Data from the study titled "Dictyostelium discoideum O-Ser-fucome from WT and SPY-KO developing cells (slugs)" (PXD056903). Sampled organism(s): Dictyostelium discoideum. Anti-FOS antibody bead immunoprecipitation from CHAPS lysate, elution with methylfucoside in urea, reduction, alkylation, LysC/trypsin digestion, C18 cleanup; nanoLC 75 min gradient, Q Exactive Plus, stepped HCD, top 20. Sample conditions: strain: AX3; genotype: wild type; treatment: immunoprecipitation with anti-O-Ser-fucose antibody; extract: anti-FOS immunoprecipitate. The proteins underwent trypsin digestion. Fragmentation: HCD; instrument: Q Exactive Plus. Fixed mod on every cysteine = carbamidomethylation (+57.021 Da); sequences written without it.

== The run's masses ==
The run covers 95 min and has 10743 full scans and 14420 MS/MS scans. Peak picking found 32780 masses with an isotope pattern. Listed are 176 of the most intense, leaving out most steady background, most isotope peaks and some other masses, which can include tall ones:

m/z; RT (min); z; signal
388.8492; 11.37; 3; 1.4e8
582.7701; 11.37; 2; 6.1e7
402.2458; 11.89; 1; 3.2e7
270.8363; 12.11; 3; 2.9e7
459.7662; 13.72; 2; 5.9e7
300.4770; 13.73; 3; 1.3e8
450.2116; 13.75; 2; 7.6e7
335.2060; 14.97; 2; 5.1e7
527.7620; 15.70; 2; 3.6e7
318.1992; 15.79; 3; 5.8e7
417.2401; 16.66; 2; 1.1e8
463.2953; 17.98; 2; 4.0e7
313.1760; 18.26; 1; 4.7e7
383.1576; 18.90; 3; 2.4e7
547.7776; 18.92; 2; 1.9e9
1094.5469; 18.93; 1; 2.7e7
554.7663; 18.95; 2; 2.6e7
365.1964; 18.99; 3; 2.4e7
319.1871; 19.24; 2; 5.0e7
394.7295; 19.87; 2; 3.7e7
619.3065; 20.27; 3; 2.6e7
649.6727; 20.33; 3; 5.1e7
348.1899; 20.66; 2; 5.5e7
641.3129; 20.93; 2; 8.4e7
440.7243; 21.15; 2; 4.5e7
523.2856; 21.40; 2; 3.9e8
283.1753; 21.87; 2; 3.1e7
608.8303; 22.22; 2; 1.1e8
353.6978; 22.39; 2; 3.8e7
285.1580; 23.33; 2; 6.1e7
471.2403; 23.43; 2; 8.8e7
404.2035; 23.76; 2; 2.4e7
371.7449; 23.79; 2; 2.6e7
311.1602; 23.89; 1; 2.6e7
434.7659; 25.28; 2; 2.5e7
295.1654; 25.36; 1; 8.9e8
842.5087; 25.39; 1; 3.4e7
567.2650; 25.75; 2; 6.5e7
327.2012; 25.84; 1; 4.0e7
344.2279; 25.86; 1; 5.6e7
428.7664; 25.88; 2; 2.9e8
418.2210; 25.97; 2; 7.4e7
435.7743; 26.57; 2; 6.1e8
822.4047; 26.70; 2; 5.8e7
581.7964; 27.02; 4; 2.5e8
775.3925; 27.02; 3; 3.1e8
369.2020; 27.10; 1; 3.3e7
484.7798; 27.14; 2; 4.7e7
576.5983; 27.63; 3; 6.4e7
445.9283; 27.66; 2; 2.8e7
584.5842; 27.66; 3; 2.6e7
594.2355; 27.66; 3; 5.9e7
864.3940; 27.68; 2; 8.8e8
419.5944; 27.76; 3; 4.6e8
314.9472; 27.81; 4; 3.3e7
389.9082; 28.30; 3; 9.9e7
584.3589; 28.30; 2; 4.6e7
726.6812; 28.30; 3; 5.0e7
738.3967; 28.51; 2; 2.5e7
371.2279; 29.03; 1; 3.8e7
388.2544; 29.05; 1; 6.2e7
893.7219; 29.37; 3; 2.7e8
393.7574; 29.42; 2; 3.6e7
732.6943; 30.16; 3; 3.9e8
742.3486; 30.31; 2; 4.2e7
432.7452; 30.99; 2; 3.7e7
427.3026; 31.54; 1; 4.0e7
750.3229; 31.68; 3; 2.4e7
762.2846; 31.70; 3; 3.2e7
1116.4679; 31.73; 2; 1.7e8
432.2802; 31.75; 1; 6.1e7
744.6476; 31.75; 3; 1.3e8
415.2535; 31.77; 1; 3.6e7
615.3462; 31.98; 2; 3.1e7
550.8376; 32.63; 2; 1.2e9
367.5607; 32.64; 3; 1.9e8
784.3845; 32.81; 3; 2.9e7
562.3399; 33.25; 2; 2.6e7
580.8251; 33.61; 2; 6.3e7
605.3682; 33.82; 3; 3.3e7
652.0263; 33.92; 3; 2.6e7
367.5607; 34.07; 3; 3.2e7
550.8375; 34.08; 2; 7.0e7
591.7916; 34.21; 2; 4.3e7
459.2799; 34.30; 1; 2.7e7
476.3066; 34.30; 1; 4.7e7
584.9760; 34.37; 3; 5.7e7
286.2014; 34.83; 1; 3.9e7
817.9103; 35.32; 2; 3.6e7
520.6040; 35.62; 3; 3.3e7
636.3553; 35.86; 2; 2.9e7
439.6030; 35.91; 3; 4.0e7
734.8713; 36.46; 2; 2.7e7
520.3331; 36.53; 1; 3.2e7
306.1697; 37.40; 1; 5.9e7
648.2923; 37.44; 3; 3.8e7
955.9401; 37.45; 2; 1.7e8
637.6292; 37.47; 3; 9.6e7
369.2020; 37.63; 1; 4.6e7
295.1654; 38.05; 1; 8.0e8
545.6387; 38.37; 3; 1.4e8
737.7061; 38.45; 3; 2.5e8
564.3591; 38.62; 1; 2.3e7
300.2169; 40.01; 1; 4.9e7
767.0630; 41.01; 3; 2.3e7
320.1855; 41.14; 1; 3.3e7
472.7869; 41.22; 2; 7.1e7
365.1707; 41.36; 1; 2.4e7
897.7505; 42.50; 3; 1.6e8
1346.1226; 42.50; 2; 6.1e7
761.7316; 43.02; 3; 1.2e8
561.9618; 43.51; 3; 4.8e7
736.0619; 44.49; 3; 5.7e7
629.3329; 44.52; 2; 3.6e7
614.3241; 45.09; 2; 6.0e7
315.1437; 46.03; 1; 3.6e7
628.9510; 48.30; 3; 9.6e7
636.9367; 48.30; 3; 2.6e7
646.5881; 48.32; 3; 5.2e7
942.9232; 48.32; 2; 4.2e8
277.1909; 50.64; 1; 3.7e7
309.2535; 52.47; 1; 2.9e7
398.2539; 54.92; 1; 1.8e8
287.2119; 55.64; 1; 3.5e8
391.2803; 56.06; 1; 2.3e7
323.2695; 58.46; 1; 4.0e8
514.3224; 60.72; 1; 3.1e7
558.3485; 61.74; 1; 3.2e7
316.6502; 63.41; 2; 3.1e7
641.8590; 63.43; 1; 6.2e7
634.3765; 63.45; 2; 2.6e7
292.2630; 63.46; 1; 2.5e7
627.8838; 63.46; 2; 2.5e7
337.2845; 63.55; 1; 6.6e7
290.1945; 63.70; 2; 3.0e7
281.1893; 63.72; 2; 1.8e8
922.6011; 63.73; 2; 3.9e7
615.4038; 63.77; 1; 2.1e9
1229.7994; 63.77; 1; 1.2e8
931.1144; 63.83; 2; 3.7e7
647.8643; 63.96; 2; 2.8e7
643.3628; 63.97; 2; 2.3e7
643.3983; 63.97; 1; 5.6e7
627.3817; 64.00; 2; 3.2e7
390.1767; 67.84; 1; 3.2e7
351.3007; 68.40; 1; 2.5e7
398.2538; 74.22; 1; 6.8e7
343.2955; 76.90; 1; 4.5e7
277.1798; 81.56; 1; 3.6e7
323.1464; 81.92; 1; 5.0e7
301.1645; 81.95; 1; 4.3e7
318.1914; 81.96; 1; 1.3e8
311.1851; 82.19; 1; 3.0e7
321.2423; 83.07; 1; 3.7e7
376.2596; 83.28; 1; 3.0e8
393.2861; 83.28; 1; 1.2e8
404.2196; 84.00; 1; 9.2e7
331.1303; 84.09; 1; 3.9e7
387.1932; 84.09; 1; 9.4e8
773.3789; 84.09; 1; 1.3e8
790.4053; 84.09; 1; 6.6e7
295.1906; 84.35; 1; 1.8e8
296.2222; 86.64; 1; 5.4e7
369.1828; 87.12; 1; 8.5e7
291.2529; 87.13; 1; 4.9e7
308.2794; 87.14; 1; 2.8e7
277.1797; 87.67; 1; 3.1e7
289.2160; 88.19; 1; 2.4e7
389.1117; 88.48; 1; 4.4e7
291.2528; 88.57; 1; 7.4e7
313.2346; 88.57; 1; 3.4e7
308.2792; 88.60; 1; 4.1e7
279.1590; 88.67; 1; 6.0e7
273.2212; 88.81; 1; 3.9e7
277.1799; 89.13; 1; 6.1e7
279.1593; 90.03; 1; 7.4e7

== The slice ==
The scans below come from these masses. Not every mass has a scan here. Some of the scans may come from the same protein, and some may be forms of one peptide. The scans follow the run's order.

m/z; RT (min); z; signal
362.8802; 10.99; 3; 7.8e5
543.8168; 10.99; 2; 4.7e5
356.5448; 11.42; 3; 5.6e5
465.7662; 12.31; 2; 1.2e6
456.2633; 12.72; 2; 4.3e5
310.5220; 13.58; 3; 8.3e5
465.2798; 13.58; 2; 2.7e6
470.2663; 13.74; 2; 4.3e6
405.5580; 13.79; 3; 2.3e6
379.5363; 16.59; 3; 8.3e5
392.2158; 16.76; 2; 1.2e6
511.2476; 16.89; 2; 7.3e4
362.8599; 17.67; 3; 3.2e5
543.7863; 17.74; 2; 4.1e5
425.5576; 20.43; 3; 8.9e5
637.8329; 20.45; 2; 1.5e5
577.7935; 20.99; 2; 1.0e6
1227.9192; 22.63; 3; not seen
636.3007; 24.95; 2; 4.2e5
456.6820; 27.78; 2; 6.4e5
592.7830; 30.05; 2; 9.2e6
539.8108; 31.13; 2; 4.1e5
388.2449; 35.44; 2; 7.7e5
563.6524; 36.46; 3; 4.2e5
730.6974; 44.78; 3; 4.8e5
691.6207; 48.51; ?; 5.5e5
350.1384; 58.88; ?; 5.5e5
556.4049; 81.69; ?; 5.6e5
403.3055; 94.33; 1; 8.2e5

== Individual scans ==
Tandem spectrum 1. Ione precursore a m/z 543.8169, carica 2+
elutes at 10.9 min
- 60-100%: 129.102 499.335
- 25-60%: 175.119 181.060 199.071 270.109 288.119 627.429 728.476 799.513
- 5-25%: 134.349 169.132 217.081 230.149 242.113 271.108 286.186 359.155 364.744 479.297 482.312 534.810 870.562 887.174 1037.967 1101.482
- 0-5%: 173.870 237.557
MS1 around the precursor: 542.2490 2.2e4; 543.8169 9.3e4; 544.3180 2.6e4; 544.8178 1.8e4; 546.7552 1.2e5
Match: [+42.0106]-SSAATKPVKR
ID confidence: 99%
From: Large ribosomal subunit protein eL36 (rpl36, Q55AQ9)
Ions assigned:
y1: 175.119
y4: 499.335
y5: 627.429
y6: 728.476
y6++: 364.744
y7: 799.513
y9++: 479.297
b2: 217.081
b3: 288.119
b4: 359.155
y2-NH3: 286.186
y4-NH3: 482.312
b2-H2O: 199.071
b3-H2O: 270.109
p-H2O++: 534.810
internal TK: 230.149

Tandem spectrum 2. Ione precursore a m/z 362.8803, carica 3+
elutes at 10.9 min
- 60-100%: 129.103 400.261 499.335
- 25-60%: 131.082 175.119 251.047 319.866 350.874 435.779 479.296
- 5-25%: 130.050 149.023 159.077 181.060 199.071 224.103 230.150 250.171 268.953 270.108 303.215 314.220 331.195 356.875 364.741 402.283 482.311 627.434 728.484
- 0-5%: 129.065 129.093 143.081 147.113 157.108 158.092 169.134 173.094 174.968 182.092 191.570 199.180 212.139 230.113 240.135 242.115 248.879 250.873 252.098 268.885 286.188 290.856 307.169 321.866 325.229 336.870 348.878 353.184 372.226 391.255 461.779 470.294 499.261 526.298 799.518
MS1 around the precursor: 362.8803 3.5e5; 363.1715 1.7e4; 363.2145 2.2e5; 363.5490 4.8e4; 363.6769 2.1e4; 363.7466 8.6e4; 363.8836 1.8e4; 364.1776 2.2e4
Same neutral mass as scan 1, at another charge and at about the same time. Recurring here: that scan's y1, y4, y5, y6, y6++, y7 and y9++.
Match: [+42.0106]-SSAATKPVKR
ID confidence: 99%
From: Large ribosomal subunit protein eL36 (rpl36, Q55AQ9)
Ions assigned:
y1: 175.119
y2: 303.215
y3: 402.283
y4: 499.335
y4++: 250.171
y5: 627.434
y5++: 314.220
y6: 728.484
y6++: 364.741
y7: 799.518
y7++: 400.261
y8++: 435.779
y8+++: 290.856
y9++: 479.296
y9+++: 319.866
b1: 130.050
y1-H2O: 157.108
y1-NH3: 158.092
y2-NH3: 286.188
y4-NH3: 482.311
y7-H2O++: 391.255
y9-H2O++: 470.294
b2-H2O: 199.071
b3-H2O: 270.108
p-H2O+++: 356.875
internal SA-CO: 131.082
internal AA: 143.081
internal SA: 159.077
internal AT: 173.094
internal TK-H2O: 212.139
internal SAA: 230.113
internal TK: 230.150
internal AATK: 372.226

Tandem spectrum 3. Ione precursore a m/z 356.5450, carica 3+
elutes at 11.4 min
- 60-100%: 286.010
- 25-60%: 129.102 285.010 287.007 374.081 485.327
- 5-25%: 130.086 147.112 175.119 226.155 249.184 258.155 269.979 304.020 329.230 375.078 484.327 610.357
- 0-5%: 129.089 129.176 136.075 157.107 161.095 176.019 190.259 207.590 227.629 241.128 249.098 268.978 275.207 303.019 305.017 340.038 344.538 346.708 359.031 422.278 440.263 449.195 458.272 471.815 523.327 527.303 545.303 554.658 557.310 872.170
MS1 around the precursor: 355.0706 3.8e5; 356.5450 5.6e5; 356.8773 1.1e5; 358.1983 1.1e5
Match: RTVTSTFKK
ID confidence: 90%
From: Large ribosomal subunit protein eL36 (rpl36, Q55AQ9)
Ions assigned:
y1: 147.112
y2: 275.207
y3: 422.278
y4: 523.327
y5: 610.357
b2: 258.155
b4: 458.272
b5: 545.303
y1-H2O: 129.102
y1-NH3: 130.086
b2-NH3: 241.128
b4-H2O: 440.263
a3: 329.230

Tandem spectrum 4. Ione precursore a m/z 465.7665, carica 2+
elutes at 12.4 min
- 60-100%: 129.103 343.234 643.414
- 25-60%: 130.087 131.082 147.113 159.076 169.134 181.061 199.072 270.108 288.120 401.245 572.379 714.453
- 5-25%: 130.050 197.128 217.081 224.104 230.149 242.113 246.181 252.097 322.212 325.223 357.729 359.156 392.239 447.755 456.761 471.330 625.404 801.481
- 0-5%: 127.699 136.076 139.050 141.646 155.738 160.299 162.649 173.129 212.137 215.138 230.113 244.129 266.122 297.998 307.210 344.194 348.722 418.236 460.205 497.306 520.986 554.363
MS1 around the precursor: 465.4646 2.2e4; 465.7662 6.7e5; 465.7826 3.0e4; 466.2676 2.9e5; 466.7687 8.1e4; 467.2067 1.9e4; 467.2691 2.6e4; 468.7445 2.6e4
Against scan 2, the neutral mass is about 156.10 Da lighter. Shared peaks include scan 2's b1. Shifted by that mass: scan 2's y2 to 147.113 (y1 here), y3 to 246.181 (y2 here), y4 to 343.234 (y3 here), y5 to 471.330 (y4 here), y6 to 572.379 (y5 here).
Match: [+42.0106]-SSAATKPVK
ID confidence: 99%
From: Large ribosomal subunit protein eL36 (rpl36, Q55AQ9)
Ions assigned:
y1: 147.113
y2: 246.181
y3: 343.234
y4: 471.330
y5: 572.379
y6: 643.414
y6++: 322.212
y7: 714.453
y7++: 357.729
y8: 801.481
y8++: 401.245
b1: 130.050
b2: 217.081
b3: 288.120
b4: 359.156
b5: 460.205
y1-H2O: 129.103
y1-NH3: 130.087
y3-H2O: 325.223
y5-H2O: 554.363
y6-H2O: 625.404
y7-H2O++: 348.722
y8-H2O++: 392.239
b2-H2O: 199.072
b3-H2O: 270.108
p-H2O++: 456.761
internal SA-CO: 131.082
internal SA: 159.076
internal PV-CO: 169.134
internal PV: 197.128
internal TK-H2O: 212.137
internal SAA: 230.113
internal TK: 230.149
internal AAT: 244.129

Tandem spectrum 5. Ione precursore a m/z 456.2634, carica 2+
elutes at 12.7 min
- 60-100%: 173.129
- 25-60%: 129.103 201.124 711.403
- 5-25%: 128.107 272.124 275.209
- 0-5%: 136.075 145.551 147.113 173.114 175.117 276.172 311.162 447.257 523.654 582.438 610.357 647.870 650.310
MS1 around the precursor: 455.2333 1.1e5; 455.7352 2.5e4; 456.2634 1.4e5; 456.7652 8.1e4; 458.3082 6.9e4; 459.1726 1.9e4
Compared with scan 3, the neutral mass is about 156.10 Da lighter. The peaks in common include scan 3's y1, y2 and y5.
Match: TVTSTFKK
ID confidence: 70%
Next best: something unlisted (30%)
From: Large ribosomal subunit protein eL36 (rpl36, Q55AQ9), if the peptide is right
Ions assigned:
y1: 147.113
y2: 275.209
y5: 610.357
y6: 711.403
b2: 201.124
y1-H2O: 129.103
a2: 173.129
p-H2O++: 447.257
internal FK: 276.172

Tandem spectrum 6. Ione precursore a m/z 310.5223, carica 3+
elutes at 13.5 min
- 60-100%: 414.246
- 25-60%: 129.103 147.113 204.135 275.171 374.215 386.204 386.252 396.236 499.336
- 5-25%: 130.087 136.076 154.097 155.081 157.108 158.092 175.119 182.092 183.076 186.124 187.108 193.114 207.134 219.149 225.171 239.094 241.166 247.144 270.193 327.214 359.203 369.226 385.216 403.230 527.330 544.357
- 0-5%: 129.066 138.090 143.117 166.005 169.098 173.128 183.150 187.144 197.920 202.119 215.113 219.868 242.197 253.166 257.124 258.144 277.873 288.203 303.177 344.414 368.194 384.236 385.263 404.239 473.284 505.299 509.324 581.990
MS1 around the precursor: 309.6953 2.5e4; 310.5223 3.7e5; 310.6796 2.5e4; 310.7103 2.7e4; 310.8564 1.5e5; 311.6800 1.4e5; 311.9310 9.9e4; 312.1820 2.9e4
Match: RLGSIQAGK
ID confidence: 99%
From: Large ribosomal subunit protein eL36 (rpl36, Q55AQ9)
Ions assigned:
y1: 147.113
y2: 204.135
y3: 275.171
y3++: 138.090
y4: 403.230
y4++: 202.119
b2: 270.193
b3: 327.214
b4: 414.246
b5: 527.330
y1-H2O: 129.103
y1-NH3: 130.087
y2-H2O: 186.124
y2-NH3: 187.108
y3-NH3: 258.144
y4-NH3: 386.204
b2-NH3: 253.166
b4-H2O: 396.236
b5-H2O: 509.324
a2: 242.197
a4: 386.252
a5: 499.336
internal AG: 129.066
internal QAG: 257.124

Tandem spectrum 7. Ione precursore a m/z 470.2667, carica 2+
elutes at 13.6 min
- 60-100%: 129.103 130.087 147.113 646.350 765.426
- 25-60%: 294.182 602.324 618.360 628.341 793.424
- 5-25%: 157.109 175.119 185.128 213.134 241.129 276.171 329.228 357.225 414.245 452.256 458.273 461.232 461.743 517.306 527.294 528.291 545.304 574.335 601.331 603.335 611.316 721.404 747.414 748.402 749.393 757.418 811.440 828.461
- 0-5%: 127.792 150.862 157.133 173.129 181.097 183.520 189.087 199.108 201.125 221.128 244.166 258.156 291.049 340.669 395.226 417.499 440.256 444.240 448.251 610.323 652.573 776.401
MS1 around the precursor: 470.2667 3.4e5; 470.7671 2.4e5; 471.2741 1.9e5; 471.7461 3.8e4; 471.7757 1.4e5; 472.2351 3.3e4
Compared with scan 3, this peptide measures about 128.09 Da lighter. The peaks in common include that scan's b2, b4, b5 and y1. Shifted by that mass: scan 3's y3 to 294.182 (y2 here), y4 to 395.226 (y3 here).
Match: RTVTSTFK
ID confidence: 99%
From: Large ribosomal subunit protein eL36 (rpl36, Q55AQ9)
Ions assigned:
y1: 147.113
y2: 294.182
y3: 395.226
b2: 258.156
b3: 357.225
b4: 458.273
b5: 545.304
b6: 646.350
b7: 793.424
y1-H2O: 129.103
y1-NH3: 130.087
y2-H2O: 276.171
b2-NH3: 241.129
b4-H2O: 440.256
b4-NH3++: 221.128
b5-H2O: 527.294
b6-H2O: 628.341
b7-NH3: 776.401
a3: 329.228
a5: 517.306
a6: 618.360
a7: 765.426
internal TV-CO: 173.129
internal TS: 189.087
internal TV: 201.125

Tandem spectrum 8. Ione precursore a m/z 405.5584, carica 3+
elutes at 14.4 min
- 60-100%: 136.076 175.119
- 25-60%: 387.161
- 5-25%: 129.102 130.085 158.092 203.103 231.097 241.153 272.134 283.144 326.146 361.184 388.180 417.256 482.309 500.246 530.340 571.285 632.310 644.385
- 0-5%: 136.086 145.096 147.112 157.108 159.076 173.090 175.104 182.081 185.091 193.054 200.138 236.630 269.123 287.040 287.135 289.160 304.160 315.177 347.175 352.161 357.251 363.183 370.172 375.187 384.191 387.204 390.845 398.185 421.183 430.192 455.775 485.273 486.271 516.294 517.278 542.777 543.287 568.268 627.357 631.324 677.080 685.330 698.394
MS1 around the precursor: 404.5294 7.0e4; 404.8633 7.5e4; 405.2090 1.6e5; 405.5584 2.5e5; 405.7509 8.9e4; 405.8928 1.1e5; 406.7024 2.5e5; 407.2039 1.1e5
Match: RDDIANINRK
ID confidence: 99%
From: Large ribosomal subunit protein eL36 (rpl36, Q55AQ9)
Ions assigned:
y1: 147.112
y3: 417.256
y4: 530.340
y5: 644.385
b2: 272.134
b3: 387.161
b4: 500.246
b5: 571.285
b6: 685.330
y1-H2O: 129.102
y1-NH3: 130.085
y5-NH3: 627.357
y6-NH3: 698.394
a5: 543.287

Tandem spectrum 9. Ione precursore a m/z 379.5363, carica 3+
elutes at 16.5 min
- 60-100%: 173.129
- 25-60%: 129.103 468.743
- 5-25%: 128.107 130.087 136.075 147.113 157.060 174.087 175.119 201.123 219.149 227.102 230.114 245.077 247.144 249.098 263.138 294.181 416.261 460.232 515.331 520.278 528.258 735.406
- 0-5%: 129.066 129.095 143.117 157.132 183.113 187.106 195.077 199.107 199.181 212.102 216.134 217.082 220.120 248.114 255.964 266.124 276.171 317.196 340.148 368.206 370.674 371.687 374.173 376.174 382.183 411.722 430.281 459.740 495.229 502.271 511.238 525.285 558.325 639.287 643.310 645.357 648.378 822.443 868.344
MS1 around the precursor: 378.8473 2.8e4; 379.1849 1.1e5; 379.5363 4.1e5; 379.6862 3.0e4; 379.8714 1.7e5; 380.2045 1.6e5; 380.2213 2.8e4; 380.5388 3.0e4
Match: SINSSKPEFK
ID confidence: 99%
From: Uncharacterized protein DDB_G0284459 (DDB_G0284459, Q54PM6)
Ions assigned:
y1: 147.113
y2: 294.181
y4: 520.278
y5: 648.378
y6: 735.406
y6++: 368.206
y7: 822.443
y7++: 411.722
y8++: 468.743
y9++: 525.285
b2: 201.123
y1-H2O: 129.103
y1-NH3: 130.087
y2-H2O: 276.171
y4-H2O: 502.271
y8-H2O++: 459.740
y8-NH3++: 460.232
b2-H2O: 183.113
a2: 173.129
internal PE-CO: 199.107
internal SK: 216.134
internal PE: 227.102
internal PEF: 374.173

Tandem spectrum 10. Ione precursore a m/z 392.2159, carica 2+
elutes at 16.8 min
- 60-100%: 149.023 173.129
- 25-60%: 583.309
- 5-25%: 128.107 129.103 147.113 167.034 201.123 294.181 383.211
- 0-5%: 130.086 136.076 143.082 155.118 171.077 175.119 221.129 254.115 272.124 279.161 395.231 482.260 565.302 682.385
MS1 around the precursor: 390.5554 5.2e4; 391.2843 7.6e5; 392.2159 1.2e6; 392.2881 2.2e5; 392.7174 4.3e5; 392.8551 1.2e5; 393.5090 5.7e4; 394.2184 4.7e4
Compared with scan 7, the neutral mass is about 156.10 Da lighter. The peaks in common include scan 7's y1, y2 and y3. Shifted by that mass: scan 7's b3 to 201.123 (b2 here).
Match: TVTSTFK
ID confidence: 99%
From: Large ribosomal subunit protein eL36 (rpl36, Q55AQ9)
Ions assigned:
y1: 147.113
y2: 294.181
y3: 395.231
y4: 482.260
y5: 583.309
b2: 201.123
y1-H2O: 129.103
y1-NH3: 130.086
y5-H2O: 565.302
a2: 173.129
p-H2O++: 383.211

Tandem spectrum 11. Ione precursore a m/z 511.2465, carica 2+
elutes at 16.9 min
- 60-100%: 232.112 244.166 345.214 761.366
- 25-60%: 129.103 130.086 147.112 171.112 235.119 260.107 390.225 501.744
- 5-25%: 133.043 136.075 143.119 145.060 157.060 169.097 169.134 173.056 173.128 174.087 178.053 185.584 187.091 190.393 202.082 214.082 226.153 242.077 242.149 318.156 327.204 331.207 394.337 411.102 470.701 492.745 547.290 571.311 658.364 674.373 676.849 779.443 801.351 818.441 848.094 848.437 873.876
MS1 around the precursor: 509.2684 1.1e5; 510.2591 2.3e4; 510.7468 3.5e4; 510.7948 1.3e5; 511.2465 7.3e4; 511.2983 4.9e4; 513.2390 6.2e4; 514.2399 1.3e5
Match: DGSSSELTPK as its M+1 isotope
ID confidence: 99%
From: Uncharacterized protein DDB_G0284459 (DDB_G0284459, Q54PM6)
Ions assigned:
y1: 147.112
y2: 244.166
y3: 345.214
y6: 674.373
y8: 848.437
b2: 173.056
y1-H2O: 129.103
y1-NH3: 130.086
y2-H2O: 226.153
y3-H2O: 327.204
b3-H2O: 242.077
a2: 145.060
p-H2O++: 501.744

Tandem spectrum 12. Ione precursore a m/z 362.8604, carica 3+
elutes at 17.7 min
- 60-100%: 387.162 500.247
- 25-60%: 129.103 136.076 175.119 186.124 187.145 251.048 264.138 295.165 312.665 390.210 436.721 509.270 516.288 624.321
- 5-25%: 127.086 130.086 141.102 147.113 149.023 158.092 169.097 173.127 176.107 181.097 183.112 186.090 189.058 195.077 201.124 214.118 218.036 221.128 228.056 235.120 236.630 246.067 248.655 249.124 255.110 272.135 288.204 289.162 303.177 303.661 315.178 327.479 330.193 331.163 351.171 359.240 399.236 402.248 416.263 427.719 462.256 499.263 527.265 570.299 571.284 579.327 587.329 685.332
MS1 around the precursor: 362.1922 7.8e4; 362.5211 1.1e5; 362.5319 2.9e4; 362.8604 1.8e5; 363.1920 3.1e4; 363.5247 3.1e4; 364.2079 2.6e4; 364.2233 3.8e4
Relative to scan 8, this peptide measures about 128.09 Da lighter. Recurring here: that scan's b2, b3, b4, b5 and b6. Moved by the same mass: scan 8's y3 to 289.162 (y2 here), y4 to 402.248 (y3 here), y5 to 516.288 (y4 here).
Match: RDDIANINR
ID confidence: 99%
From: Large ribosomal subunit protein eL36 (rpl36, Q55AQ9)
Ions assigned:
y1: 175.119
y2: 289.162
y3: 402.248
y4: 516.288
y5: 587.329
b2: 272.135
b3: 387.162
b4: 500.247
b5: 571.284
b6: 685.332
y1-NH3: 158.092
y4-NH3: 499.263
y5-NH3: 570.299
b2-NH3: 255.110

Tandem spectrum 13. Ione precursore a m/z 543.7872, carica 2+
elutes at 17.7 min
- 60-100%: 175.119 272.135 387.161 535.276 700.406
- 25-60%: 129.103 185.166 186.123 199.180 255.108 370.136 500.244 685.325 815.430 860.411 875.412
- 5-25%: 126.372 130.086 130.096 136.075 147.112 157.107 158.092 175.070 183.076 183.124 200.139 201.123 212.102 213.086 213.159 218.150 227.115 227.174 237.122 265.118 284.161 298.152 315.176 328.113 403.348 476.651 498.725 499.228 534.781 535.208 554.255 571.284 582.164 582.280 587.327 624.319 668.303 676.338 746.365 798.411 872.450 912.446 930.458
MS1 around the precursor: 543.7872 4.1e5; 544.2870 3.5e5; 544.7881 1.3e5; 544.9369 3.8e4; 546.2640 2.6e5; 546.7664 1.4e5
Same neutral mass as scan 12, in a different charge state and at about the same time. The peaks in common include that scan's b2, b3, b4, b5, b6, y1 and y5.
Match: RDDIANINR
ID confidence: 99%
From: Large ribosomal subunit protein eL36 (rpl36, Q55AQ9)
Ions assigned:
y1: 175.119
y5: 587.327
y6: 700.406
y7: 815.430
y8: 930.458
b2: 272.135
b3: 387.161
b4: 500.244
b5: 571.284
b6: 685.325
b7: 798.411
b8: 912.446
y1-H2O: 157.107
y1-NH3: 158.092
b2-NH3: 255.108
b3-NH3: 370.136
b5-NH3: 554.255
b6-NH3: 668.303
p-H2O++: 534.781
p-NH3++: 535.276

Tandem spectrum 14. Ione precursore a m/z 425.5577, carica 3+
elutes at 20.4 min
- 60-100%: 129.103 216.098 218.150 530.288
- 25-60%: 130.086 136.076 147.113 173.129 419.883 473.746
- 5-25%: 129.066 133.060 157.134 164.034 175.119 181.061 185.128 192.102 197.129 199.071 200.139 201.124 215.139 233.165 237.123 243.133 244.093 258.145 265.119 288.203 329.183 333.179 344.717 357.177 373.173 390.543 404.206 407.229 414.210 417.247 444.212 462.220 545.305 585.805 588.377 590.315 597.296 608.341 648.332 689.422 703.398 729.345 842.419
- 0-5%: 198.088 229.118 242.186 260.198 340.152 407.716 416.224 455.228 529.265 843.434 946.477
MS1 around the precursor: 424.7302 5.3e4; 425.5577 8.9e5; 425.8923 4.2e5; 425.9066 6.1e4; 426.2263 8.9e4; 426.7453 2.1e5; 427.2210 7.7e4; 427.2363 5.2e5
Match: SQIDQIKEDAK
ID confidence: 99%
From: Uncharacterized protein DDB_G0284459 (DDB_G0284459, Q54PM6)
Ions assigned:
y1: 147.113
y2: 218.150
y3: 333.179
y4: 462.220
y5: 590.315
y6: 703.398
y8: 946.477
y8++: 473.746
y9++: 530.288
b2: 216.098
b3: 329.183
b4: 444.212
b7++: 407.229
b9++: 529.265
y1-H2O: 129.103
y1-NH3: 130.086
y2-H2O: 200.139
y2-NH3: 201.124
y7-NH3++: 407.716
y10-NH3++: 585.805
b2-H2O: 198.088
b2-NH3: 199.071
p-NH3+++: 419.883
internal ID: 229.118
internal IK: 242.186
internal DQ: 244.093
internal KE: 258.145
internal QID: 357.177
internal KED: 373.173

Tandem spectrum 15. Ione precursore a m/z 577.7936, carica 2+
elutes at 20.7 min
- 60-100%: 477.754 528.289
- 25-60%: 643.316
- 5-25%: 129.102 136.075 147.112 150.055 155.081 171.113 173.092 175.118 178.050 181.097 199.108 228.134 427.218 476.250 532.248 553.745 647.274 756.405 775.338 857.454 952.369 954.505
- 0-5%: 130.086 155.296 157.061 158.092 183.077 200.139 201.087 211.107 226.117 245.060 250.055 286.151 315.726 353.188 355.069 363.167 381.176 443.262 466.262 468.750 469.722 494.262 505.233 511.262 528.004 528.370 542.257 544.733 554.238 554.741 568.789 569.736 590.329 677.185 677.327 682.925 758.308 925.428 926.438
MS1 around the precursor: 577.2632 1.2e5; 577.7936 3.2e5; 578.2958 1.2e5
Match: EAPTIDPQQR
ID confidence: 98%
From: Probable polyketide synthase 16 (pks16, Q869W9)
Ions assigned:
y1: 175.118
y4: 528.289
y5: 643.316
y6: 756.405
y7: 857.454
y8: 954.505
y8++: 477.754
b2: 201.087
y1-NH3: 158.092
y2-NH3: 286.151
y4-NH3: 511.262
y8-H2O++: 468.750
b2-H2O: 183.077
b4-H2O: 381.176
b5-H2O: 494.262
a2: 173.092
p-H2O++: 568.789
internal PT-CO: 171.113
internal PT-H2O: 181.097
internal PT: 199.108
internal PQ: 226.117
internal PTID: 427.218

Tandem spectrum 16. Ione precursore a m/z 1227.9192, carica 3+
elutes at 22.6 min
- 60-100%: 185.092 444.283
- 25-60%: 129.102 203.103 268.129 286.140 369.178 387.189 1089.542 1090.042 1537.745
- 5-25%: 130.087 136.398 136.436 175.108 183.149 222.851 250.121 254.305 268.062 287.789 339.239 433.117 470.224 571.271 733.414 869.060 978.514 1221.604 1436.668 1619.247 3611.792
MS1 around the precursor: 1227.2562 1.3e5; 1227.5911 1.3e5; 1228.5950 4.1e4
Match: TTTTTTTTTTSSTSEPIKSPNSSSSTN[+0.9840]SSASTTPTVK as its M+1 isotope
ID confidence: 35%
Next best: TTTTTTTTTTSSTSEPIKSPN[+0.9840]SSSSTNSSASTTPTVK as its M+1 isotope (20%); something unlisted (45%)
From: Uncharacterized protein DDB_G0284459 (DDB_G0284459, Q54PM6), if the peptide is right
Ions assigned under the best match:
y4: 444.283
y7: 733.414
y10: 978.514
y22++: 1090.042
y29++: 1436.668
y31++: 1537.745
b2: 203.103
b33++: 1619.247
y1-H2O: 129.102
y1-NH3: 130.087
b2-H2O: 185.092
b3-H2O: 286.140
b4-H2O: 387.189
a2: 175.108
p-H2O+++: 1221.604
internal PIK: 339.239

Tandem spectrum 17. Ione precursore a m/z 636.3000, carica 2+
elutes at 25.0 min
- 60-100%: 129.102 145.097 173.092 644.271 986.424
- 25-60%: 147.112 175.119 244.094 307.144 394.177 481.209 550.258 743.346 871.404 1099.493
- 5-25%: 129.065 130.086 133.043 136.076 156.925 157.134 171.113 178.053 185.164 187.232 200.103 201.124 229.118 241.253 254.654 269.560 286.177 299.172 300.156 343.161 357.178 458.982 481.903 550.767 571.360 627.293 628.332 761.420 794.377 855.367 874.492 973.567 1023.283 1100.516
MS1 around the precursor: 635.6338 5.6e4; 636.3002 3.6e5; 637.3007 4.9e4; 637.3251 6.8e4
Match: TAIDQVYSSCK
ID confidence: 99%
From: Probable polyketide synthase 16 (pks16, Q869W9) (or a close relative)
Ions assigned:
y1: 147.112
y2: 307.144
y3: 394.177
y4: 481.209
y5: 644.271
y6: 743.346
y7: 871.404
y8: 986.424
y9++: 550.258
b2: 173.092
b3: 286.177
b6: 628.332
y1-H2O: 129.102
y1-NH3: 130.086
a2: 145.097
p-H2O++: 627.293
internal ID-CO: 201.124
internal ID: 229.118
internal DQ: 244.094
internal AID: 300.156
internal DQV: 343.161
internal IDQ: 357.178
C(cam) immonium: 133.043
Y immonium: 136.076

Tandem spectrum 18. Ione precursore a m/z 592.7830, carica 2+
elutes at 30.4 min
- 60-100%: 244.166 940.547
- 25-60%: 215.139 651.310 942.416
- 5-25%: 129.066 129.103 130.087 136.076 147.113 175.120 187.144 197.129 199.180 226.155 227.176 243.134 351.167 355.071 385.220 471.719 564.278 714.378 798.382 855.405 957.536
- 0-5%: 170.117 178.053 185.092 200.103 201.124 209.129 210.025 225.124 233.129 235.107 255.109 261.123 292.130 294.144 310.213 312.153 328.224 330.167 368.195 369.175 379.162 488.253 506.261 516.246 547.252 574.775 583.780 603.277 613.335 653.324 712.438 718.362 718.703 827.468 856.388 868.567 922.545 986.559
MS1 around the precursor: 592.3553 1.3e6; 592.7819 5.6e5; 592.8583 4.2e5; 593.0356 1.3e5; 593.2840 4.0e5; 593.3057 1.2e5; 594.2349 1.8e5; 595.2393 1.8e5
Match: EISGFSPYER
ID confidence: 99%
From: Large ribosomal subunit protein eL36 (rpl36, Q55AQ9)
Ions assigned:
y1: 175.120
y4: 564.278
y5: 651.310
y6: 798.382
y7: 855.405
y8++: 471.719
b2: 243.134
b3: 330.167
y4-NH3: 547.252
b2-H2O: 225.124
b3-H2O: 312.153
b4-H2O: 369.175
b5-H2O: 516.246
b6-H2O: 603.277
a2: 215.139
p-H2O++: 583.780
internal SGF: 292.130
internal SGFS: 379.162
Y immonium: 136.076
Probably co-isolated: LLTIDRLDPK, 2+, precursor 592.36. Ions: y1 147.113, b2 227.176, y2 244.166, b3 328.224, b6 712.438, b8 940.547, y8 957.536

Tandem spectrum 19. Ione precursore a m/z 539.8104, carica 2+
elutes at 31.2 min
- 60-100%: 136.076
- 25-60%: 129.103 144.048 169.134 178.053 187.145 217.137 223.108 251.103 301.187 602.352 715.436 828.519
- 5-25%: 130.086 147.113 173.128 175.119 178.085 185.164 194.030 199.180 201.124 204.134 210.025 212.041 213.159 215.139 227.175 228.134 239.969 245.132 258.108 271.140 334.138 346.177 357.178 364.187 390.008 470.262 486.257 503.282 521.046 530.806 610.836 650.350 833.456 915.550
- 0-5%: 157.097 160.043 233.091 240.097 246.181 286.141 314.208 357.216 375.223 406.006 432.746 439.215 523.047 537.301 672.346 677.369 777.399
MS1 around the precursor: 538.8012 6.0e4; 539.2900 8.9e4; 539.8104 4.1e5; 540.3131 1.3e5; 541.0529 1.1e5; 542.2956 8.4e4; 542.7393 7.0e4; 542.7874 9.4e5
Match: YSIIVQEVK
ID confidence: 99%
From: Probable pyridoxal 5'-phosphate synthase subunit pdx2 (pdx2, Q54J48)
Ions assigned:
y1: 147.113
y2: 246.181
y3: 375.223
y4: 503.282
y5: 602.352
y6: 715.436
y7: 828.519
y8: 915.550
b2: 251.103
b3: 364.187
y1-H2O: 129.103
y1-NH3: 130.086
y3-H2O: 357.216
y4-NH3: 486.257
b2-H2O: 233.091
b3-H2O: 346.177
a2: 223.108
p-H2O++: 530.806
internal SI-CO: 173.128
internal IV-CO: 185.164
internal II-CO: 199.180
internal SI: 201.124
internal IV: 213.159
internal II: 227.175
internal VQ: 228.134
internal QE-H2O: 240.097
internal QE: 258.108
internal SII: 314.208
internal VQE: 357.178
internal IVQE: 470.262
Y immonium: 136.076

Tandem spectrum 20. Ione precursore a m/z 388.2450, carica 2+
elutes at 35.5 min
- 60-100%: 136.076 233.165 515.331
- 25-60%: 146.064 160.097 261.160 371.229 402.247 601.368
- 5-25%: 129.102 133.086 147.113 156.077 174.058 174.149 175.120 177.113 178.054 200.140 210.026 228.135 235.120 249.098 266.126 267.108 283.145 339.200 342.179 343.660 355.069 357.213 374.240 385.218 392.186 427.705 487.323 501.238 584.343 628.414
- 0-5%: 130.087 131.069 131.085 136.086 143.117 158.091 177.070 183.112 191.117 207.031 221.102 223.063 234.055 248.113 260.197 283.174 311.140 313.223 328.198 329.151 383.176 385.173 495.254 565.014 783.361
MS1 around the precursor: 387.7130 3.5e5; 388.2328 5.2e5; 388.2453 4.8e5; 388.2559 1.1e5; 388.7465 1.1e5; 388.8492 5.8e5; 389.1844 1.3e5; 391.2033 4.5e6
Match: FLLGGIR
ID confidence: 90%
From: Rhodanese domain-containing protein (DDB_G0277009, Q550W5)
Ions assigned:
y1: 175.120
y4: 402.247
y5: 515.331
y6: 628.414
b2: 261.160
b3: 374.240
b6: 601.368
y1-NH3: 158.091
y3-NH3: 328.198
y4-NH3: 385.218
a2: 233.165
internal LGG: 228.135

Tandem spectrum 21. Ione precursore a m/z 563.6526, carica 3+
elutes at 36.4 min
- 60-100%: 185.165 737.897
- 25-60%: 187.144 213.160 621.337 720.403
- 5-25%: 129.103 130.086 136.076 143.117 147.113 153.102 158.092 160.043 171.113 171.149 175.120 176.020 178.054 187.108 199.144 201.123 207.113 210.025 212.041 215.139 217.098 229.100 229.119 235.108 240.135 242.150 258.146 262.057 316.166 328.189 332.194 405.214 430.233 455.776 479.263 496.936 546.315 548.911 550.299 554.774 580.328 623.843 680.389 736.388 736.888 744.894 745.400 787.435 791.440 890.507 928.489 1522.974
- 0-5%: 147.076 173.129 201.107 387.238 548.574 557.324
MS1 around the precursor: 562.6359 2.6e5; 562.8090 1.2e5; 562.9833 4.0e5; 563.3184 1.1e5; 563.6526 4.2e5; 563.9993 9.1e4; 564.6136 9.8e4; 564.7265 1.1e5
Match: LVDLSTIGDRETIVR as its M+2 isotope
ID confidence: 99%
From: Probable polyketide synthase 16 (pks16, Q869W9) (or a close relative)
Ions assigned:
y1: 175.120
y6++: 387.238
y10++: 580.328
y11++: 623.843
y12++: 680.389
y13++: 737.897
y14++: 787.435
b2: 213.160
b3: 328.189
y1-NH3: 158.092
y8-NH3: 928.489
a2: 185.165

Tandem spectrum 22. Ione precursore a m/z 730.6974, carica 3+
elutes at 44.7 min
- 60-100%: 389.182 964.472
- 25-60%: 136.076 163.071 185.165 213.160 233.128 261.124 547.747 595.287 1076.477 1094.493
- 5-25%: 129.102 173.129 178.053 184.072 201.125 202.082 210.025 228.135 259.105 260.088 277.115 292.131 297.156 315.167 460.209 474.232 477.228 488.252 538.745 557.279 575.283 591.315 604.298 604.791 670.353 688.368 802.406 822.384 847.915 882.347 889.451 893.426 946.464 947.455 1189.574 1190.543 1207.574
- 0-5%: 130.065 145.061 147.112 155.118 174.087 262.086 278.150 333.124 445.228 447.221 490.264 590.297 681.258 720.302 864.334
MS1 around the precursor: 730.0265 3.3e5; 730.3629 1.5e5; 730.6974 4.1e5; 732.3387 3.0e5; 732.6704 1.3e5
Match: ALNNNDKTGLGEFKYQYSK
ID confidence: 25%
Next best: QCAYSSANLVLDSLSNYRK as its M+1 isotope (25%); something unlisted (50%)
The fragments do not clearly separate these candidates.
Ions assigned under the best match:
y1: 147.112
y9++: 575.283
y15++: 889.451
y16++: 946.464
y1-H2O: 129.102
Y immonium: 136.076

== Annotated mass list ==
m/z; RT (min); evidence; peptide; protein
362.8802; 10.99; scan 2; [+42.0106]-SSAATKPVKR; rpl36
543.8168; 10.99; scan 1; [+42.0106]-SSAATKPVKR; rpl36
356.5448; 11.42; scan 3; RTVTSTFKK; rpl36
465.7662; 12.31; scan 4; [+42.0106]-SSAATKPVK; rpl36
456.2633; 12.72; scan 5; TVTSTFKK (uncertain); rpl36, if the peptide is right
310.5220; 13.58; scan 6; RLGSIQAGK; rpl36
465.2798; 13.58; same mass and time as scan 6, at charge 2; RLGSIQAGK; rpl36
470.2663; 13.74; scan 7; RTVTSTFK; rpl36
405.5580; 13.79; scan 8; RDDIANINRK; rpl36
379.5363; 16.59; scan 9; SINSSKPEFK; DDB_G0284459
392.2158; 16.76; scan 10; TVTSTFK; rpl36
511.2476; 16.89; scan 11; DGSSSELTPK as its M+1 isotope; DDB_G0284459
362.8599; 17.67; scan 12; RDDIANINR; rpl36
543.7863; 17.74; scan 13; RDDIANINR; rpl36
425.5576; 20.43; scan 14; SQIDQIKEDAK; DDB_G0284459
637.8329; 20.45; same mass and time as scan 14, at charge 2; SQIDQIKEDAK; DDB_G0284459
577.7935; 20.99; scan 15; EAPTIDPQQR; pks16
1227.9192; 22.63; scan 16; TTTTTTTTTTSSTSEPIKSPNSSSSTN[+0.9840]SSASTTPTVK as its M+1 isotope (only a guess); DDB_G0284459, if the peptide is right
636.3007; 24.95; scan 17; TAIDQVYSSCK; pks16 (or a close relative)
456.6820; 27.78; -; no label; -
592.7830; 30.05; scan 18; EISGFSPYER; rpl36
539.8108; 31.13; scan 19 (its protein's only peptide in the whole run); YSIIVQEVK; pdx2 (rests on one peptide)
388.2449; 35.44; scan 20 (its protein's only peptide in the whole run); FLLGGIR; Rhodanese domain-containing protein (Q550W5) (rests on one peptide)
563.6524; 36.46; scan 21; LVDLSTIGDRETIVR as its M+2 isotope; pks16 (or a close relative)
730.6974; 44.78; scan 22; ALNNNDKTGLGEFKYQYSK (only a guess); -
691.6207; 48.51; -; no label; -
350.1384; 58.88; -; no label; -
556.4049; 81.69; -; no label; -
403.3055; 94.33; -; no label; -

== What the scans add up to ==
- Scans 1, 2, 3, 4, 6, 7, 8, 10, 12, 13 and 18: 9 peptides of Large ribosomal subunit protein eL36 (rpl36, Q55AQ9). These scans cover residues 2-11, 27-35, 51-60, 81-89 and 92-101 of its 105 residues. Scan 5 may belong here too.
- Scans 9, 11 and 14: 3 peptides of Uncharacterized protein DDB_G0284459 (DDB_G0284459, Q54PM6). These scans cover residues 592-601, 941-950 and 961-971 of its 1224 residues. Scan 16 may belong here too.
- Scans 15, 17 and 21: 3 peptides of Probable polyketide synthase 16 (pks16, Q869W9). These scans cover residues 89-98, 1807-1821 and 2306-2316 of its 2603 residues. 2 of the peptides could also come from a close relative.